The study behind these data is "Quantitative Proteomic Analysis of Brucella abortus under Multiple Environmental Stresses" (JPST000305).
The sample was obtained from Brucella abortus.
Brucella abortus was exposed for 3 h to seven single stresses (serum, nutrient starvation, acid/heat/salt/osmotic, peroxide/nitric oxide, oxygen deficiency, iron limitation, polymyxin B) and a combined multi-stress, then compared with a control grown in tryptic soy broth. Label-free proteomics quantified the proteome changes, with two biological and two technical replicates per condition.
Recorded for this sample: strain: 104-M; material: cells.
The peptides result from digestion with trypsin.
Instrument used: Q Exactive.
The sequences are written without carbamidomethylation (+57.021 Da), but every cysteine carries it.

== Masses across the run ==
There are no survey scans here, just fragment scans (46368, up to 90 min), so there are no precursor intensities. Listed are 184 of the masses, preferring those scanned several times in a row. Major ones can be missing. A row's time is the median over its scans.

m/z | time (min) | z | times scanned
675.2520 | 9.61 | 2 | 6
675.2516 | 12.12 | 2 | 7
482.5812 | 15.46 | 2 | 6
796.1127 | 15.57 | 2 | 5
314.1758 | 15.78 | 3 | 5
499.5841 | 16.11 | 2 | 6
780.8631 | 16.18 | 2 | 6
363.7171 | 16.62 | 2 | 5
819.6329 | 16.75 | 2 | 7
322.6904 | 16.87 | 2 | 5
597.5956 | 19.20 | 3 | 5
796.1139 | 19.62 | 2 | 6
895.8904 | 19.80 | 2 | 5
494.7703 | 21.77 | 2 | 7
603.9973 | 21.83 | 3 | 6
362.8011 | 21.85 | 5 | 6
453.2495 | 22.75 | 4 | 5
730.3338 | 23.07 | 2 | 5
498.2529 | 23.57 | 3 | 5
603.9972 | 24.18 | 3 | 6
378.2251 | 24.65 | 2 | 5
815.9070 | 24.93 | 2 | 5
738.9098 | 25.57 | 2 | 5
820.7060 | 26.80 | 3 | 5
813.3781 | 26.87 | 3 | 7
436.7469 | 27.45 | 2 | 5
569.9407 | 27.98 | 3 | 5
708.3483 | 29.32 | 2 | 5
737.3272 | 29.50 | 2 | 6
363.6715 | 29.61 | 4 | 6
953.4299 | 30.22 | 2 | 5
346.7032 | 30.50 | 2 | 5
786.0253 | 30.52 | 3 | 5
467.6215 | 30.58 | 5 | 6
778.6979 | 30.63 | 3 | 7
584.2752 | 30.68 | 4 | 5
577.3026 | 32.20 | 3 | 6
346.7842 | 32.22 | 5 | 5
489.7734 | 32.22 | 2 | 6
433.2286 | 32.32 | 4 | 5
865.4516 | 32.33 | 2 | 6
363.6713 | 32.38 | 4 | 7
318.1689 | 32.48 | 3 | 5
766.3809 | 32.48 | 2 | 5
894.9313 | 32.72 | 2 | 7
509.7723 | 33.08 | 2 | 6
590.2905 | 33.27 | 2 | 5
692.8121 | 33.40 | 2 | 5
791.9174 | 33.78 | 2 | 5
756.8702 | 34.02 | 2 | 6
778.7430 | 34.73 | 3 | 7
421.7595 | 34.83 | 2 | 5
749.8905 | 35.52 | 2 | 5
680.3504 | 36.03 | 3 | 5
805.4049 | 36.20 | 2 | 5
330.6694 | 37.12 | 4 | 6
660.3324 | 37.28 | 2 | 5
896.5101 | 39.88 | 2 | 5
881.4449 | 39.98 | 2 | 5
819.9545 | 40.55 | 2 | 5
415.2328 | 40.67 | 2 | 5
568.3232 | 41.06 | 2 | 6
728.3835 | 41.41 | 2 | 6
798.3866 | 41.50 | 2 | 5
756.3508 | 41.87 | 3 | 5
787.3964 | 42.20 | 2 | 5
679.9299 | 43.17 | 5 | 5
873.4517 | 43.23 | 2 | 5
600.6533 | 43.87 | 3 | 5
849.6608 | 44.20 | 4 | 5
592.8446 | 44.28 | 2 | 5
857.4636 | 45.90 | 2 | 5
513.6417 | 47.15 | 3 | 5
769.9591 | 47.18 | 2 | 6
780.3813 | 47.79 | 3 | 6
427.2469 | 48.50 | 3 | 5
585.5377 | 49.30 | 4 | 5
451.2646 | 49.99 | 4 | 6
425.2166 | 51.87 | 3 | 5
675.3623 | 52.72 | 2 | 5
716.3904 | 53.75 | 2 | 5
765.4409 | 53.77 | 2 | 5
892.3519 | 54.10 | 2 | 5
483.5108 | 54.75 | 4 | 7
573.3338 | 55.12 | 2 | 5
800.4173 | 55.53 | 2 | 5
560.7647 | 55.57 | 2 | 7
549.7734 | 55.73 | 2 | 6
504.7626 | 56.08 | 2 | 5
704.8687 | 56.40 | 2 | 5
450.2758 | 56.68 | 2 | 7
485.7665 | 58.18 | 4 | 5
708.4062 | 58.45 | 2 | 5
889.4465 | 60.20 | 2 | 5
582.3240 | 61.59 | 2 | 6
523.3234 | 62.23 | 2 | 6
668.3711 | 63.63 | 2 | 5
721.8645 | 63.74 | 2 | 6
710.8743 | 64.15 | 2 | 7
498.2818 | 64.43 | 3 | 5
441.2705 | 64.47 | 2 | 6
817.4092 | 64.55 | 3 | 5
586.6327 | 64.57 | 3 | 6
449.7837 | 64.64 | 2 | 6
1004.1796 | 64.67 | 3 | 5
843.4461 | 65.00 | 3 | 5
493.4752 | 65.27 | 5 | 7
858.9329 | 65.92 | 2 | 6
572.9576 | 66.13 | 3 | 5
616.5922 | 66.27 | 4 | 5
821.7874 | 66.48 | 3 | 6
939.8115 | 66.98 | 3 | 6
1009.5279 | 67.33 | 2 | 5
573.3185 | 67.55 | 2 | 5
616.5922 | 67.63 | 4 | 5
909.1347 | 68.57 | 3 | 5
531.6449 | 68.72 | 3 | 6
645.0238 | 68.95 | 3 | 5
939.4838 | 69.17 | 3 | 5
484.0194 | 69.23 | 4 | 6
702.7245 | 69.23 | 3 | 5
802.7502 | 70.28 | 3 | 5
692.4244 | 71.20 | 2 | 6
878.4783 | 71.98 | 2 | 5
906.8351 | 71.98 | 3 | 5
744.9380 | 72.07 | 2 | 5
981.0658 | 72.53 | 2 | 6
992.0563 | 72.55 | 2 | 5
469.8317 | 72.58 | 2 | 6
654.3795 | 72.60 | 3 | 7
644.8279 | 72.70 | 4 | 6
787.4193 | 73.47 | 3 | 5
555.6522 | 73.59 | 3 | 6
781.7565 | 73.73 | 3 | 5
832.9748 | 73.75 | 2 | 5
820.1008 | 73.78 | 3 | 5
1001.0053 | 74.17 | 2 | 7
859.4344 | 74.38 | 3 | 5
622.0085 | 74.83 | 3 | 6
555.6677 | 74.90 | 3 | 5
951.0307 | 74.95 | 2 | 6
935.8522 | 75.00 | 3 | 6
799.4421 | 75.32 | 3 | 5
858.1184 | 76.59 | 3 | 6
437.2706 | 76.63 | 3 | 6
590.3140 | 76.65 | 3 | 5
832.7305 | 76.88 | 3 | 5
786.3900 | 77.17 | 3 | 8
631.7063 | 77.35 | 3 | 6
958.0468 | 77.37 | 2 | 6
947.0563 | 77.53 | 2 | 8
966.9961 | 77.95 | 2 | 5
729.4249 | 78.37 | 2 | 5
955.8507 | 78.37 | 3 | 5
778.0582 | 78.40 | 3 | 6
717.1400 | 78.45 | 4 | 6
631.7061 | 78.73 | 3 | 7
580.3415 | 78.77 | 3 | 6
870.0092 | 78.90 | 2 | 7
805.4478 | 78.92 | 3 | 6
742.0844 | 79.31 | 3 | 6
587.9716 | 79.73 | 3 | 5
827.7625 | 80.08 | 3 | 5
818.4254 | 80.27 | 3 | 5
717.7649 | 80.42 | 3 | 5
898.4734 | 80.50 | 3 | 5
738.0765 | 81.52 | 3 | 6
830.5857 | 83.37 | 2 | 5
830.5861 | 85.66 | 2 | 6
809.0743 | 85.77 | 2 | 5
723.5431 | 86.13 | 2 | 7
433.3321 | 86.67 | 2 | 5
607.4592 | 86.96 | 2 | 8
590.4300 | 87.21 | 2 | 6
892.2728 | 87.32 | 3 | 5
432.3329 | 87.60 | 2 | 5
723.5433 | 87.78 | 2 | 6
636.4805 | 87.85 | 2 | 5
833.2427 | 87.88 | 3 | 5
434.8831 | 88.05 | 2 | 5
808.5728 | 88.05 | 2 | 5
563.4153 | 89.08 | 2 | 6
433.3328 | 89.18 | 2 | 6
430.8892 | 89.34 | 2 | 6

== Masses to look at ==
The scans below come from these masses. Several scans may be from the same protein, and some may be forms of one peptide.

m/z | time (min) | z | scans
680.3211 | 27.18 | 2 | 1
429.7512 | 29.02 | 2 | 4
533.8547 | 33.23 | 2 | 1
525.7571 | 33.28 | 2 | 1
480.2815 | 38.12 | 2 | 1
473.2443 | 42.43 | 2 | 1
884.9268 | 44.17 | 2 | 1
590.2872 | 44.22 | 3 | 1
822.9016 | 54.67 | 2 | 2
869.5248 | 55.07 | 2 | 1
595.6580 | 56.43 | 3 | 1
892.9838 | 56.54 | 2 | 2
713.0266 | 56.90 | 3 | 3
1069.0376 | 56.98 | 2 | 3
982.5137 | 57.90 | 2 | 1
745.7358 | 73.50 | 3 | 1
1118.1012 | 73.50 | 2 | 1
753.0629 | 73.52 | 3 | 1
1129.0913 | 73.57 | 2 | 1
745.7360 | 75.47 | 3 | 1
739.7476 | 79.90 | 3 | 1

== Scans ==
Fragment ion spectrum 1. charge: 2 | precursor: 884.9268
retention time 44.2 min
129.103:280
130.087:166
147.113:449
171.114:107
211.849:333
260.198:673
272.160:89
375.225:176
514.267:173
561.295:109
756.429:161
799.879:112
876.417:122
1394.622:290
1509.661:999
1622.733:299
Matched peaks:
y_1 +K	147.113
y_2 +L	260.198
y_3 +D	375.225
y_5 +AD	561.295
y_13++	799.879
b_2 +VA	171.114
b_3 +T	272.160
b_12	1394.622
b_13 +D	1509.661
b_14 +L	1622.733
y_1-H2O	129.103
y_1-NH3	130.087
prec-NH3++	876.417
Proposed sequence: VATLEEDRYMADDLK
Conf.: good
Source protein: Histidine ammonia-lyase (hutH, Q579E8)

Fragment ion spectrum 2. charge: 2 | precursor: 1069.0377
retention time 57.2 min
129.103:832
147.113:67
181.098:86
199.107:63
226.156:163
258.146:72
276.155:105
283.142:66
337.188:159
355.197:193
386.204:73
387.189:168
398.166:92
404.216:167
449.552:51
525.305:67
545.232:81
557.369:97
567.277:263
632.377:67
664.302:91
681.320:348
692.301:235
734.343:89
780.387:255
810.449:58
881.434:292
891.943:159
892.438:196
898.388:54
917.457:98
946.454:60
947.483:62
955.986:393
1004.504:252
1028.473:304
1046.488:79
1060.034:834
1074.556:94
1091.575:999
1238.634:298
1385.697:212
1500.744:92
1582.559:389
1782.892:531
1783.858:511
Matched peaks:
y_1 +K	147.113
y_2 +E	276.155
y_3 +Q	404.216
y_4 +Y	567.277
y_5 +N	681.320
y_6 +V	780.387
y_7 +T	881.434
y_9 +PL	1091.575
y_10 +F	1238.634
y_11 +F	1385.697
y_12 +D	1500.744
y_15 +PGQ	1782.892
y_15++	891.943
y_16++ +K	955.986
y_17++ +P	1004.504
b_3 +EPK	355.197
b_9	1046.488
y_1-H2O	129.103
y_2-H2O	258.146
y_3-H2O	386.204
y_3-NH3	387.189
y_5-NH3	664.302
y_9-NH3	1074.556
y_16-NH3++	947.483
b_3-H2O	337.188
b_7-H2O	734.343
b_9-H2O	1028.473
a_2	199.107
prec-H2O++	1060.034
internal-PK	226.156
internal-PGQ	283.142
internal-PGQD	398.166
internal-PLTVN	525.305
internal-PGQDF	545.232
internal-PGQDFF	692.301
y_15++ isotope	892.438
Proposed sequence: EPKPGQDFFPLTVNYQEK
Conf.: firm
Source protein: Polyribonucleotide nucleotidyltransferase (pnp, Q57A96)

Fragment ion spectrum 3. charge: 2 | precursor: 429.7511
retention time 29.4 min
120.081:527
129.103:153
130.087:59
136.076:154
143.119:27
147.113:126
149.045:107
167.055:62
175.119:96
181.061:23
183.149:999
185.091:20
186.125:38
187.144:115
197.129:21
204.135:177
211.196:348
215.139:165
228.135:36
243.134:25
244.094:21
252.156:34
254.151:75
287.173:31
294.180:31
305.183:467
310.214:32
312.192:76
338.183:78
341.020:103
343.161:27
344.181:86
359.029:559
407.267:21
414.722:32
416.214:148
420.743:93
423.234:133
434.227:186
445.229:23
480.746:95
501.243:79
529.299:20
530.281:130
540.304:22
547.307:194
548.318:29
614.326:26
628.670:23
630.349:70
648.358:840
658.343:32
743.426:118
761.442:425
Matched peaks:
y_1 +K	147.113
y_2 +G	204.135
y_3 +T	305.183
y_4 +E	434.227
y_5 +L	547.307
y_6 +T	648.358
y_7 +L	761.442
b_3 +PLT	312.192
y_1-H2O	129.103
y_1-NH3	130.087
y_2-H2O	186.125
y_3-H2O	287.173
y_4-H2O	416.214
y_5-H2O	529.299
y_5-NH3	530.281
y_6-H2O	630.349
y_7-H2O	743.426
b_3-H2O	294.180
b_4-H2O	407.267
a_2	183.149
prec-H2O++	420.743
internal-LT-CO	187.144
internal-LT-H2O	197.129
internal-LT	215.139
internal-LE	243.134
internal-TLE	344.181
internal-TLET	445.229
Proposed sequence: PLTLETGK
Conf.: firm
Source protein: Polyribonucleotide nucleotidyltransferase (pnp, Q57A96)

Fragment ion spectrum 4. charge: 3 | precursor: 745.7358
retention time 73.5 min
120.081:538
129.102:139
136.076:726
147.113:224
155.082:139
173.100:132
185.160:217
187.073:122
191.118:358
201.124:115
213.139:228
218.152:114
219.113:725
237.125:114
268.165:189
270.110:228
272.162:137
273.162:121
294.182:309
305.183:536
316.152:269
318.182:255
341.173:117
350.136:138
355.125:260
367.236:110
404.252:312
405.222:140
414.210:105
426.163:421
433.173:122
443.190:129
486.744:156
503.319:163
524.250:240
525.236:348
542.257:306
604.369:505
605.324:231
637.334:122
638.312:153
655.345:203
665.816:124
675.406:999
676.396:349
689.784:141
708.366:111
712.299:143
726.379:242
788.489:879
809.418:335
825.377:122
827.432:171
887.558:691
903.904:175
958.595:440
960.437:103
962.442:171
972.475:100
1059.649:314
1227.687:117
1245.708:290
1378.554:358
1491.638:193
Matched peaks:
y_1 +K	147.113
y_2 +A	218.152
y_3 +S	305.183
y_4 +V	404.252
y_5 +V	503.319
y_6 +T	604.369
y_7 +A	675.406
y_8 +L	788.489
y_9 +V	887.558
y_10 +A	958.595
y_11 +T	1059.649
y_13 +GE	1245.708
b_5	443.190
b_6 +V	542.257
b_7 +L	655.345
b_8 +A	726.379
b_9 +T	827.432
y_1-H2O	129.102
y_2-NH3	201.124
y_13-H2O	1227.687
b_4-NH3	355.125
b_5-NH3	426.163
b_6-H2O	524.250
b_6-NH3	525.236
b_7-H2O	637.334
b_7-NH3	638.312
b_8-H2O	708.366
b_9-H2O	809.418
b_10-H2O	972.475
internal-AD	187.073
internal-TAV	272.162
internal-YGE	350.136
imm Y	136.076
Proposed sequence: QADGAVLATYGETAVLATVVSAK
Conf.: firm
Source protein: Polyribonucleotide nucleotidyltransferase (pnp, Q57A96)
Further peaks fit a co-eluting peptide: FAVLSDILGDEDHLGDMDFK (3+, m/z 746.35): b_2 219.113, y_2 294.182, b_3 318.182, y_6 712.299, y_7 825.377, y_8 962.442, y_12 1378.554, y_13 1491.638

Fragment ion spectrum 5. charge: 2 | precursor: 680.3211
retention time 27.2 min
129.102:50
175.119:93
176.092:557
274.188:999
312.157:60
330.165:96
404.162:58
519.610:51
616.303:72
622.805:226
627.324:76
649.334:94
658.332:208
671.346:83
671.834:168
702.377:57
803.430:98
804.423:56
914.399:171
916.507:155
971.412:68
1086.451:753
Matched peaks: -
Proposed sequence: none found

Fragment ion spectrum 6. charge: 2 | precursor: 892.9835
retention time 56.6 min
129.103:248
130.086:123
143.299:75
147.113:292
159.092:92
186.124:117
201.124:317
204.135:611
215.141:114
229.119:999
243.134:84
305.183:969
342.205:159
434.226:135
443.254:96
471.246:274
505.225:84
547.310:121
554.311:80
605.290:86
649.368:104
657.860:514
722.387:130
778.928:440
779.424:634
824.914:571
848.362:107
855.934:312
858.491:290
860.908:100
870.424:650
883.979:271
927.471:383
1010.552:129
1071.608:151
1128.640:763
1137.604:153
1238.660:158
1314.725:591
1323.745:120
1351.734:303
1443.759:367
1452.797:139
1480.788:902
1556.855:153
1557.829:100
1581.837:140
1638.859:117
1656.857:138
Compared with scan 3, this peptide measures about 926.46 Da heavier. The peaks in common include that scan's y_1, y_2, y_3, y_4 and y_5. Moved by the same mass: scan 3's b_3 to 1238.660 (b_11 here).
Matched peaks:
y_1 +K	147.113
y_2 +G	204.135
y_3 +T	305.183
y_4 +E	434.226
y_5 +L	547.310
y_8 +PLT	858.491
y_10 +GR	1071.608
y_11 +G	1128.640
y_12 +W	1314.725
y_12++	657.860
y_13 +E	1443.759
y_13++	722.387
y_14 +I	1556.855
y_14++	778.928
b_2 +VE	229.119
b_3 +I	342.205
b_4 +E	471.246
b_8	927.471
b_10 +PL	1137.604
b_11 +T	1238.660
b_12 +L	1351.734
b_13 +E	1480.788
b_14 +T	1581.837
b_15 +G	1638.859
y_1-H2O	129.103
y_1-NH3	130.086
y_2-H2O	186.124
a_2	201.124
a_4	443.254
a_12	1323.745
a_13	1452.797
prec-H2O++	883.979
internal-LT	215.141
internal-EI	243.134
imm W	159.092
y_14++ isotope	779.424
Proposed sequence: VEIEWGGRPLTLETGK
Conf.: firm
Source protein: Polyribonucleotide nucleotidyltransferase (pnp, Q57A96)

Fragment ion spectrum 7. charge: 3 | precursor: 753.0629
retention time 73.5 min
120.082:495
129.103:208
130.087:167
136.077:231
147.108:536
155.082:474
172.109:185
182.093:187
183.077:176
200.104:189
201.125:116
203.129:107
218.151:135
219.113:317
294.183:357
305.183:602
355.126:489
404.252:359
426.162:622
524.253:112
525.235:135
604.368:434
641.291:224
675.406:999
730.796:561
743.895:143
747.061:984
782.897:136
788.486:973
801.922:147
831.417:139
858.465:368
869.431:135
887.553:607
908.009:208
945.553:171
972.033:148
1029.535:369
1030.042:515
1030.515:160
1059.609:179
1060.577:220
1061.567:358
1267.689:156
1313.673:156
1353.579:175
Relative to scan 4, this peptide measures about 21.98 Da heavier. Recurring here: scan 4's y_2, y_3, y_4, y_6, y_7, y_8 and y_9. Shifted by that mass: that scan's y_13 to 1267.689.
Matched peaks:
y_2 +AK	218.151
y_3 +S	305.183
y_4 +V	404.252
y_6 +TV	604.368
y_7 +A	675.406
y_8 +L	788.486
y_9 +V	887.553
y_13	1267.689
y_16++ +ATY	801.922
y_17++ +L	858.465
y_18++ +V	908.009
y_20++ +GA	972.033
y_21++ +D	1029.535
b_2 +QA	200.104
y_1-H2O	129.103
y_1-NH3	130.087
y_2-NH3	201.125
b_2-H2O	182.093
b_2-NH3	183.077
b_4-NH3	355.126
b_5-NH3	426.162
b_6-H2O	524.253
b_6-NH3	525.235
b_14-NH3	1353.579
a_2	172.109
prec-H2O+++	747.061
imm Y	136.077
y_21++ isotope	1030.042
Proposed sequence: QADGAVLATYGETAVLATVVSAK plus a sodium ion in place of a proton (+21.982 Da), site not determined
Conf.: good
Source protein: Polyribonucleotide nucleotidyltransferase (pnp, Q57A96)

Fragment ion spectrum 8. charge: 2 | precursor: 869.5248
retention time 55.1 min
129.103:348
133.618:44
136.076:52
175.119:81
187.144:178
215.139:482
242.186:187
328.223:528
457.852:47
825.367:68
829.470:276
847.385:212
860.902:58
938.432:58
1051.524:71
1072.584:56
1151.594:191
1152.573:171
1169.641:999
Matched peaks:
y_7	829.470
y_10 +GSV	1072.584
y_11 +P	1169.641
b_2 +TI	215.139
b_3 +I	328.223
y_1-H2O	129.103
a_2	187.144
internal-LK	242.186
Proposed sequence: TIILKPGSVPLETLEK
Conf.: good
Source protein: Histidine ammonia-lyase (hutH, Q579E8)

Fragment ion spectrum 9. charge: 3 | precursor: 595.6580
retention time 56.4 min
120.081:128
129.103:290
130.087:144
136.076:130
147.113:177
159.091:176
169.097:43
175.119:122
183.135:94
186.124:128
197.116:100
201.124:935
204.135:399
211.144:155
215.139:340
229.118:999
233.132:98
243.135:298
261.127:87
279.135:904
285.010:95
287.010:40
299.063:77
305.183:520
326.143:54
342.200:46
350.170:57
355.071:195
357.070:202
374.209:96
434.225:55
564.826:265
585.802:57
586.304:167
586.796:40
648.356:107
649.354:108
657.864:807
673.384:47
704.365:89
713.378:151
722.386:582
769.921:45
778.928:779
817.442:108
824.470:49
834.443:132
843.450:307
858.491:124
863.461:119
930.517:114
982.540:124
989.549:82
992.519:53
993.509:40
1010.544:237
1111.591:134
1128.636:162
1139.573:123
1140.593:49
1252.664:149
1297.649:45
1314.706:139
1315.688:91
Same neutral mass as scan 6, at another charge and at about the same time. The peaks in common include that scan's y_3, y_4, y_8, y_11, y_12, y_12++, y_13++ and y_14++.
Matched peaks:
y_1 +K	147.113
y_2 +G	204.135
y_3 +T	305.183
y_4 +E	434.225
y_6 +TL	648.356
y_8 +PL	858.491
y_11 +GGR	1128.636
y_11++	564.826
y_12 +W	1314.706
y_12++	657.864
y_13++ +E	722.386
y_14++ +I	778.928
y_15++ +E	843.450
b_2 +VE	229.118
b_3 +I	342.200
y_1-H2O	129.103
y_1-NH3	130.087
y_2-H2O	186.124
y_12-NH3++	649.354
y_13-H2O++	713.378
y_14-H2O++	769.921
y_15-H2O++	834.443
a_2	201.124
internal-PL	211.144
internal-LT	215.139
internal-EI	243.135
imm W	159.091
Proposed sequence: VEIEWGGRPLTLETGK
Conf.: firm
Source protein: Polyribonucleotide nucleotidyltransferase (pnp, Q57A96)

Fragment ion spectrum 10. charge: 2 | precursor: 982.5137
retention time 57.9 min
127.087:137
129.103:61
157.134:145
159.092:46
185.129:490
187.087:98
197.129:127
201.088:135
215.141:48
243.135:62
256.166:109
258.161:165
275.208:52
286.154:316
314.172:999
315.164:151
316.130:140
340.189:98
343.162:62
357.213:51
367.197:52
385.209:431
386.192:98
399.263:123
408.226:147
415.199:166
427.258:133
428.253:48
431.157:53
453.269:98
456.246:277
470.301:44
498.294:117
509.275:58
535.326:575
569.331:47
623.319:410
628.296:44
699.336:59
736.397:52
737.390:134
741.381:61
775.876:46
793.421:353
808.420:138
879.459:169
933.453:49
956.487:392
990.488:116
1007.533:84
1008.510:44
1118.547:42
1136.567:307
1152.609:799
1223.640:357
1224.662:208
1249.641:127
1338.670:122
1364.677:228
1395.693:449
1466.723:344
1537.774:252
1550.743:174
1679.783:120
Matched peaks:
y_4	408.226
y_5 +T	509.275
y_6 +N	623.319
y_7 +I	736.397
y_8 +G	793.421
y_9 +Y	956.487
y_11 +PV	1152.609
y_12 +A	1223.640
y_13 +D	1338.670
y_14 +G	1395.693
y_15 +A	1466.723
y_16 +A	1537.774
b_2 +IA	185.129
b_3 +E	314.172
b_4 +I	427.258
b_5 +A	498.294
b_6 +A	569.331
b_8 +GD	741.381
y_1-H2O	129.103
a_2	157.134
a_4	399.263
a_5	470.301
internal-PV	197.129
internal-AE	201.088
internal-EI-CO	215.141
internal-EI	243.135
internal-IAA	256.166
internal-AEIA	385.209
Proposed sequence: IAEIAAGDAPVYGINTGFGK
Conf.: firm
Source protein: Histidine ammonia-lyase (hutH, Q579E8)
Further peaks fit a co-eluting peptide: VWEWDIEQAASDPYKK (2+, m/z 982.98): y_2 275.208, b_2 286.154, b_3 415.199, y_4 535.326, y_6 737.390, y_7 808.420, y_8 879.459, y_10 1136.567, y_11 1249.641, y_12 1364.677, y_13 1550.743

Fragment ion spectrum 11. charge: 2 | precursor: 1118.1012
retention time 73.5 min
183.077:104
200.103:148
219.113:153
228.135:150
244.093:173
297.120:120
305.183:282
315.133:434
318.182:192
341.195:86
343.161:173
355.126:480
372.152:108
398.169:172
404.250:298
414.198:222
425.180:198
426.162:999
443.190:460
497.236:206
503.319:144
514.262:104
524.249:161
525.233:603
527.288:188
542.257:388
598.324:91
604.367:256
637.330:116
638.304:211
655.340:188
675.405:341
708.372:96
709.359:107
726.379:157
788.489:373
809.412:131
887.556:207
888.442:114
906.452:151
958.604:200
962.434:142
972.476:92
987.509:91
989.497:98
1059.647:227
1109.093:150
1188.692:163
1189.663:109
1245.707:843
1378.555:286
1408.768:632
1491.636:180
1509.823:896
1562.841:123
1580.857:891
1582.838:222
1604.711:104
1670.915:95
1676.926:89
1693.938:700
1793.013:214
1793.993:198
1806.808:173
Same neutral mass as scan 4, in a different charge state and at about the same time. The peaks in common include scan 4's y_4, y_5, y_6, y_7, y_8, y_9, y_11 and y_13.
Matched peaks:
y_3 +SAK	305.183
y_4 +V	404.250
y_5 +V	503.319
y_6 +T	604.367
y_7 +A	675.405
y_8 +L	788.489
y_9 +V	887.556
y_11 +TA	1059.647
y_12 +E	1188.692
y_13 +G	1245.707
y_14 +Y	1408.768
y_15 +T	1509.823
y_16 +A	1580.857
y_17 +L	1693.938
y_18 +V	1793.013
b_2 +QA	200.103
b_3 +D	315.133
b_4 +G	372.152
b_5 +A	443.190
b_6 +V	542.257
b_7 +L	655.340
b_8 +A	726.379
y_16-H2O	1562.841
y_17-NH3	1676.926
b_2-NH3	183.077
b_3-H2O	297.120
b_4-NH3	355.126
b_5-H2O	425.180
b_5-NH3	426.162
b_6-H2O	524.249
b_6-NH3	525.233
b_7-H2O	637.330
b_8-H2O	708.372
b_8-NH3	709.359
b_9-H2O	809.412
b_10-H2O	972.476
a_6	514.262
prec-H2O++	1109.093
internal-GAV	228.135
internal-ADG	244.093
internal-DGAV	343.161
Proposed sequence: QADGAVLATYGETAVLATVVSAK
Conf.: firm
Source protein: Polyribonucleotide nucleotidyltransferase (pnp, Q57A96)

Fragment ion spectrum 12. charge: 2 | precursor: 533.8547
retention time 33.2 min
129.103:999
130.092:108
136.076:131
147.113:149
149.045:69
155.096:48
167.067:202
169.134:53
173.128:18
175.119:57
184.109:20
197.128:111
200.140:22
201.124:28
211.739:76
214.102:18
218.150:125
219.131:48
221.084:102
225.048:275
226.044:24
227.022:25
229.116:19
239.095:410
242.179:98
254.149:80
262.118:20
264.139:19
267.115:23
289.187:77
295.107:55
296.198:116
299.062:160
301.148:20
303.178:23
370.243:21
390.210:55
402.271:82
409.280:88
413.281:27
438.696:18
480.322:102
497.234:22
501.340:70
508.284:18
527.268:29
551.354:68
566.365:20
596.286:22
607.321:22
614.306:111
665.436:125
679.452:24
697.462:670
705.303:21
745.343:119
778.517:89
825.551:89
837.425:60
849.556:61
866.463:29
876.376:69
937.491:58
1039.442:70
Matched peaks:
y_1 +K	147.113
y_2 +A	218.150
y_3 +A	289.187
y_4 +L	402.271
y_5 +V	501.340
y_7 +PV	697.462
y_8 +K	825.551
y_8++	413.281
b_4	370.243
b_6 +PV	566.365
b_7 +V	665.436
b_8 +L	778.517
b_9 +A	849.556
y_1-H2O	129.103
y_2-H2O	200.140
y_2-NH3	201.124
internal-PVV	296.198
internal-PVVL	409.280
internal-PVVLAA	551.354
Proposed sequence: AGLKPVVLAAK
Conf.: firm
Source protein: Histidine ammonia-lyase (hutH, Q579E8)

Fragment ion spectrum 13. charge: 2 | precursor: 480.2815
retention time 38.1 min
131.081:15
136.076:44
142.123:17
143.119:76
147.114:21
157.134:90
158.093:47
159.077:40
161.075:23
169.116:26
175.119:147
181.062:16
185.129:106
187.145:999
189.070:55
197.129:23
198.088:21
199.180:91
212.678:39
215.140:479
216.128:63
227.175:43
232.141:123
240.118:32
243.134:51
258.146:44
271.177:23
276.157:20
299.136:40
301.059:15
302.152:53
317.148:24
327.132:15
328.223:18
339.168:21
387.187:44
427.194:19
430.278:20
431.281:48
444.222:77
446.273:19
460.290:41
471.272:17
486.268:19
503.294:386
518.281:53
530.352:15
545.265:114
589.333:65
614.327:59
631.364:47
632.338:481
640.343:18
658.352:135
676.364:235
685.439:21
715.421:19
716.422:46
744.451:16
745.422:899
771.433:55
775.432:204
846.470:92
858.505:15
Matched peaks:
y_1 +R	175.119
y_4 +SAI	446.273
y_5 +G	503.294
y_6 +E	632.338
y_7 +L	745.422
y_8 +L	858.505
b_2 +TL	215.140
b_3 +L	328.223
y_1-NH3	158.093
y_2-NH3	271.177
y_5-NH3	486.268
y_6-H2O	614.327
b_2-H2O	197.129
a_2	187.145
prec-H2O++	471.272
internal-SA-CO	131.081
internal-AI-CO	157.134
internal-SA	159.077
internal-AI	185.129
internal-LL-CO	199.180
internal-LL	227.175
internal-LE	243.134
internal-LEGS	387.187
Proposed sequence: TLLEGSAIR
Conf.: firm
Source protein: Histidine ammonia-lyase (hutH, Q579E8)

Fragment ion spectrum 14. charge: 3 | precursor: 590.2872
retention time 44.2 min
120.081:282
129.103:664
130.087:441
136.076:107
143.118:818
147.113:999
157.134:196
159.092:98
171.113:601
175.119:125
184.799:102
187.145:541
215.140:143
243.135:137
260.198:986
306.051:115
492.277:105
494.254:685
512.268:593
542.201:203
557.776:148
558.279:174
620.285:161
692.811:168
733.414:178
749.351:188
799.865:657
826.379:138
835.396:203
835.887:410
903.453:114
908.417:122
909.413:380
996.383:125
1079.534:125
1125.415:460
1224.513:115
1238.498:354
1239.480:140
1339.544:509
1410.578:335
The same neutral mass as scan 1, in a different charge state and at about the same time. Shared peaks include scan 1's b_2, y_1 and y_2.
Matched peaks:
y_1 +K	147.113
y_2 +L	260.198
y_11++	692.811
y_12++ +L	749.351
y_14++ +AT	835.396
b_2 +VA	171.113
y_1-H2O	129.103
y_1-NH3	130.087
a_2	143.118
internal-TL-CO	187.145
internal-TL	215.140
internal-LE	243.135
imm Y	136.076
Proposed sequence: VATLEEDRYMADDLK
Conf.: good
Source protein: Histidine ammonia-lyase (hutH, Q579E8)

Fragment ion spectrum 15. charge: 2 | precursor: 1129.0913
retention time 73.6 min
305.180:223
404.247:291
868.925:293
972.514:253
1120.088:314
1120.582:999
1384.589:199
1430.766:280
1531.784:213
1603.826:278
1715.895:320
Matched peaks:
y_3 +SAK	305.180
y_4 +V	404.247
y_15	1531.784
y_17 +LA	1715.895
Proposed sequence: QADGAVLATYGETAVLATVVSAK plus a sodium ion in place of a proton (+21.982 Da), site not determined
Conf.: tentative
Source protein: Polyribonucleotide nucleotidyltransferase (pnp, Q57A96), if the peptide is right

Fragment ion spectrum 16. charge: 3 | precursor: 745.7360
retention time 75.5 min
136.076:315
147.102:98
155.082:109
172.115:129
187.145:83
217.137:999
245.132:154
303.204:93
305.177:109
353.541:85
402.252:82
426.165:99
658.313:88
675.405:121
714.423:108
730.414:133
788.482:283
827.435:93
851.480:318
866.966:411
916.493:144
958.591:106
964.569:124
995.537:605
The same precursor as scan 4, but 2 min later. Recurring here: that scan's b_9, y_3, y_7, y_8 and y_10.
Matched peaks:
y_3 +SAK	305.177
y_7	675.405
y_8 +L	788.482
y_10 +AV	958.591
b_9	827.435
b_5-NH3	426.165
imm Y	136.076
Proposed sequence: QADGAVLATYGETAVLATVVSAK
Conf.: tentative
Source protein: Polyribonucleotide nucleotidyltransferase (pnp, Q57A96), if the peptide is right

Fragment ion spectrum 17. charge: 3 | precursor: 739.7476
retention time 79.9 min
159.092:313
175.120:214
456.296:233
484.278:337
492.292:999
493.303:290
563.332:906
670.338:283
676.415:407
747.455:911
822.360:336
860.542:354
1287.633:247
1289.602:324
Matched peaks:
y_1 +R	175.120
y_4 +GLF	492.292
y_5 +A	563.332
y_6 +L	676.415
y_7 +A	747.455
y_8 +L	860.542
b_5	484.278
Proposed sequence: EGLALINGTQTSTALALAGLFR
Conf.: good
Source protein: Histidine ammonia-lyase (hutH, Q579E8)

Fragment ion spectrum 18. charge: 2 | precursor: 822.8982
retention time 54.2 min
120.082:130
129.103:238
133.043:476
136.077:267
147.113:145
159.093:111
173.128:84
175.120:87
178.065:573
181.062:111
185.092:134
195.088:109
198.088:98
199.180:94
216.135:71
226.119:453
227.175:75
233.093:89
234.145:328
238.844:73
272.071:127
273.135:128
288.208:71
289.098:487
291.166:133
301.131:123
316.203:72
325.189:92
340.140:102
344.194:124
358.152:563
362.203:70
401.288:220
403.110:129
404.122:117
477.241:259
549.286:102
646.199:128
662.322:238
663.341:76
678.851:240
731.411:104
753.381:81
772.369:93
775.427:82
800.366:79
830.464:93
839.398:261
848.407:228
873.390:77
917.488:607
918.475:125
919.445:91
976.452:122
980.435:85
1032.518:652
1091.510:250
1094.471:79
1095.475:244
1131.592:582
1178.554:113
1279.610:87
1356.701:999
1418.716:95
Matched peaks:
y_1 +R	175.120
y_2 +L	288.208
y_3 +I	401.288
y_8	917.488
y_9 +D	1032.518
y_10 +V	1131.592
y_12 +PQ	1356.701
y_12++	678.851
b_2 +CQ	289.098
b_2-NH3	272.071
a_1	133.043
a_3	358.152
internal-IL-CO	199.180
internal-QP	226.119
internal-IL	227.175
internal-PQV	325.189
internal-DGAC	404.122
Proposed sequence: CQPQVDGACLDILR
Conf.: firm
Source protein: Histidine ammonia-lyase (hutH, Q579E8)

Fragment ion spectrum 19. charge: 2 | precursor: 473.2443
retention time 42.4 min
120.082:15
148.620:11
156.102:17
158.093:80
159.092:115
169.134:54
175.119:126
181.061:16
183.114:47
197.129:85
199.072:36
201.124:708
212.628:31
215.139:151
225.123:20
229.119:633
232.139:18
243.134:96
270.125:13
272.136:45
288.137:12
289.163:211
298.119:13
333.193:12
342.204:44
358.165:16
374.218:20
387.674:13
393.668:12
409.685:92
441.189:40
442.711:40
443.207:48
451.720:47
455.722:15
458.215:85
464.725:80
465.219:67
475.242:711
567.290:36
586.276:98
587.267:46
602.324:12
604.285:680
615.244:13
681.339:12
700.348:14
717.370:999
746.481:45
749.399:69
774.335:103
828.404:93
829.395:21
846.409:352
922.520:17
Against scan 9, this peptide measures about 839.48 Da lighter. The peaks in common include that scan's b_2 and b_3. Moved by the same mass: that scan's y_11 to 289.163 (y_3 here).
Matched peaks:
y_1 +R	175.119
y_2 +G	232.139
y_3 +G	289.163
y_4 +W	475.242
y_5 +E	604.285
y_6 +I	717.370
y_7 +E	846.409
b_2 +VE	229.119
b_3 +I	342.204
y_1-NH3	158.093
y_3-NH3	272.136
y_4-NH3	458.215
y_5-H2O	586.276
y_6-NH3	700.348
y_7-H2O	828.404
a_2	201.124
internal-EI-CO	215.139
internal-EI-H2O	225.123
internal-EI	243.134
imm W	159.092
Proposed sequence: VEIEWGGR
Conf.: firm
Source protein: Polyribonucleotide nucleotidyltransferase (pnp, Q57A96)

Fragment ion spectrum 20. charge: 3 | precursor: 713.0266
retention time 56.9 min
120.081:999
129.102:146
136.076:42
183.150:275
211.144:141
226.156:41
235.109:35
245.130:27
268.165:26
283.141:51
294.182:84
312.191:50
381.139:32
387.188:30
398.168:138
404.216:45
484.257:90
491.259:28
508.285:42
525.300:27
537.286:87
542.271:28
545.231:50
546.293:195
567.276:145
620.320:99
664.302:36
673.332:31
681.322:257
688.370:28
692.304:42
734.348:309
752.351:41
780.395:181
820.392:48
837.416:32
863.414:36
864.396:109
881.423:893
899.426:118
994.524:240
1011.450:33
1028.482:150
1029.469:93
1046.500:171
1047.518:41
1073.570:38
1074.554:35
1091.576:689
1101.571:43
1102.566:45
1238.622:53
The same neutral mass as scan 2, at another charge and at about the same time. Recurring here: that scan's b_9, y_3, y_4, y_5, y_6, y_7, y_9 and y_10.
Matched peaks:
y_3 +QEK	404.216
y_4 +Y	567.276
y_5 +N	681.322
y_6 +V	780.395
y_7 +T	881.423
y_8 +L	994.524
y_9 +P	1091.576
y_9++	546.293
y_10 +F	1238.622
b_7	752.351
b_8 +F	899.426
b_9 +F	1046.500
y_1-H2O	129.102
y_3-NH3	387.188
y_5-NH3	664.302
y_7-H2O	863.414
y_7-NH3	864.396
y_9-H2O	1073.570
y_9-NH3	1074.554
y_9-H2O++	537.286
b_5-H2O	491.259
b_7-H2O	734.348
b_9-H2O	1028.482
b_9-NH3	1029.469
internal-PL-CO	183.150
internal-PL	211.144
internal-PK	226.156
internal-FP	245.130
internal-PGQ	283.141
internal-PLT-H2O	294.182
internal-PLT	312.191
internal-PGQD	398.168
internal-PLTVNY	688.370
internal-PGQDFF	692.304
imm F	120.081
imm Y	136.076
Proposed sequence: EPKPGQDFFPLTVNYQEK
Conf.: firm
Source protein: Polyribonucleotide nucleotidyltransferase (pnp, Q57A96)

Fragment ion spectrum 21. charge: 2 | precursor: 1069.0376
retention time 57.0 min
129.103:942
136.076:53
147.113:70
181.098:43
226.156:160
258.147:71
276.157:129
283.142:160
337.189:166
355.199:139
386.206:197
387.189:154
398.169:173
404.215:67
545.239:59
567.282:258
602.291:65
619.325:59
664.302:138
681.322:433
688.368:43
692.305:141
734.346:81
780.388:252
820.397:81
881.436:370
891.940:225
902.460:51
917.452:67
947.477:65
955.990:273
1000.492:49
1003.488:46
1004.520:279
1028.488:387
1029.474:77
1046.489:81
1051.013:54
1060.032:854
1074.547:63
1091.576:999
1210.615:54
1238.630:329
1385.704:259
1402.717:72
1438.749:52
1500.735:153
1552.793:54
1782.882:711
Same precursor as scan 2 and at about the same time. Shared peaks include scan 2's y_9, y_10, y_11, y_12, y_15, y_15++, y_16++ and y_17++.
Matched peaks:
y_1 +K	147.113
y_2 +E	276.157
y_3 +Q	404.215
y_4 +Y	567.282
y_5 +N	681.322
y_6 +V	780.388
y_7 +T	881.436
y_9 +PL	1091.576
y_10 +F	1238.630
y_11 +F	1385.704
y_12 +D	1500.735
y_15 +PGQ	1782.882
y_15++	891.940
y_16++ +K	955.990
y_17++ +P	1004.520
b_3 +EPK	355.199
b_9	1046.489
y_1-H2O	129.103
y_2-H2O	258.147
y_3-H2O	386.206
y_3-NH3	387.189
y_5-NH3	664.302
y_9-NH3	1074.547
y_16-NH3++	947.477
b_3-H2O	337.189
b_6-H2O	619.325
b_7-H2O	734.346
b_9-H2O	1028.488
b_9-NH3	1029.474
b_13-H2O	1438.749
b_14-H2O	1552.793
prec-H2O++	1060.032
internal-PK	226.156
internal-PGQ	283.142
internal-PGQD	398.169
internal-PGQDF	545.239
internal-PLTVNY	688.368
internal-PGQDFF	692.305
imm Y	136.076
Proposed sequence: EPKPGQDFFPLTVNYQEK
Conf.: firm
Source protein: Polyribonucleotide nucleotidyltransferase (pnp, Q57A96)

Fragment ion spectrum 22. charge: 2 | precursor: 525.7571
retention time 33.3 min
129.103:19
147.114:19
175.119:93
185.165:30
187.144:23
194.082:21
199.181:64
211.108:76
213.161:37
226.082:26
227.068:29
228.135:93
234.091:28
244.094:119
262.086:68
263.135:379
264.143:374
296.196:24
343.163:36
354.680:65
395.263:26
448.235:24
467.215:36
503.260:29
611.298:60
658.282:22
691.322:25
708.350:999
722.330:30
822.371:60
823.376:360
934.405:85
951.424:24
Matched peaks:
y_1 +R	175.119
y_3 +CI	448.235
y_4 +Y	611.298
y_5 +P	708.350
y_5++	354.680
y_6 +D	823.376
b_2 +VQ	228.135
b_3 +D	343.163
y_5-NH3	691.322
y_7-NH3	934.405
y_7-H2O++	467.215
b_2-NH3	211.108
internal-QD	244.094
Proposed sequence: VQDPYCIR
Conf.: firm
Source protein: Histidine ammonia-lyase (hutH, Q579E8)

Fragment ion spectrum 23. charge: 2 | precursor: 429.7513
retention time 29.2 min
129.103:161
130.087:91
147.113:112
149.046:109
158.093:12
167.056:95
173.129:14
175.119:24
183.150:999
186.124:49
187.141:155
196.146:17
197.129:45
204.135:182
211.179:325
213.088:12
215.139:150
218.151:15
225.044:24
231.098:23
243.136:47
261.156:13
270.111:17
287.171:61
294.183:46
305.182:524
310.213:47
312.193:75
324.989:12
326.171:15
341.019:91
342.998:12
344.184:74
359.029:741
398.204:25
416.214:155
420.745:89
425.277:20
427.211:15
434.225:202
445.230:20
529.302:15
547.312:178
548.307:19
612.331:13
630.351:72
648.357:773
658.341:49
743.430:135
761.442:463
Same precursor as scan 3 and at about the same time. Recurring here: that scan's b_3, y_1, y_2, y_3, y_4, y_5, y_6 and y_7.
Matched peaks:
y_1 +K	147.113
y_2 +G	204.135
y_3 +T	305.182
y_4 +E	434.225
y_5 +L	547.312
y_6 +T	648.357
y_7 +L	761.442
b_3 +PLT	312.193
b_4 +L	425.277
y_1-H2O	129.103
y_1-NH3	130.087
y_2-H2O	186.124
y_3-H2O	287.171
y_4-H2O	416.214
y_5-H2O	529.302
y_6-H2O	630.351
y_7-H2O	743.430
b_3-H2O	294.183
a_2	183.150
prec-H2O++	420.745
internal-LT-H2O	197.129
internal-ET-H2O	213.088
internal-LT	215.139
internal-ET	231.098
internal-LE	243.136
internal-TLE-H2O	326.171
internal-TLE	344.184
internal-TLET	445.230
Proposed sequence: PLTLETGK
Conf.: firm
Source protein: Polyribonucleotide nucleotidyltransferase (pnp, Q57A96)

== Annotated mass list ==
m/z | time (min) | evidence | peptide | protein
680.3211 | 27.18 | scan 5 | unknown | -
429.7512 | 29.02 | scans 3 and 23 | PLTLETGK | pnp
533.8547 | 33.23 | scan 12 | AGLKPVVLAAK | hutH
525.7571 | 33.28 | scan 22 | VQDPYCIR | hutH
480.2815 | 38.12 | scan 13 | TLLEGSAIR | hutH
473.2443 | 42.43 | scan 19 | VEIEWGGR | pnp
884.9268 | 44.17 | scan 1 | VATLEEDRYMADDLK | hutH
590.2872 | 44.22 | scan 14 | VATLEEDRYMADDLK | hutH
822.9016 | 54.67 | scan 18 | CQPQVDGACLDILR | hutH
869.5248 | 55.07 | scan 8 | TIILKPGSVPLETLEK | hutH
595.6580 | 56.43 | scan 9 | VEIEWGGRPLTLETGK | pnp
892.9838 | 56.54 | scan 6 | VEIEWGGRPLTLETGK | pnp
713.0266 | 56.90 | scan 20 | EPKPGQDFFPLTVNYQEK | pnp
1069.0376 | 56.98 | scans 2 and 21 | EPKPGQDFFPLTVNYQEK | pnp
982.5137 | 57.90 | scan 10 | IAEIAAGDAPVYGINTGFGK | hutH
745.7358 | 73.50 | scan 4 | QADGAVLATYGETAVLATVVSAK | pnp
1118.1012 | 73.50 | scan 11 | QADGAVLATYGETAVLATVVSAK | pnp
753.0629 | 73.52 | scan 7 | QADGAVLATYGETAVLATVVSAK with a sodium ion in place of a proton (+21.982 Da); the site is not settled | pnp
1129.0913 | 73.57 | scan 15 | QADGAVLATYGETAVLATVVSAK and a sodium ion in place of a proton (+21.982 Da), position not fixed by the fragments (only a guess) | pnp, if the peptide is right
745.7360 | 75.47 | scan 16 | QADGAVLATYGETAVLATVVSAK (uncertain) | pnp, if the peptide is right
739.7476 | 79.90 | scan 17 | EGLALINGTQTSTALALAGLFR | hutH

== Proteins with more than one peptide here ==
- Scans 1, 8, 10, 12, 13, 14, 17, 18 and 22: 8 peptides of Histidine ammonia-lyase (hutH, Q579E8). These scans cover residues 2-17, 42-61, 178-210, 258-266, 276-297 and 472-486 of its 511 residues.
- Scans 2, 3, 4, 6, 7, 9, 11, 19, 20, 21 and 23: 5 peptides of Polyribonucleotide nucleotidyltransferase (pnp, Q57A96). These scans cover residues 7-22 and 26-66 of its 714 residues. Scans 15 and 16 may belong here too.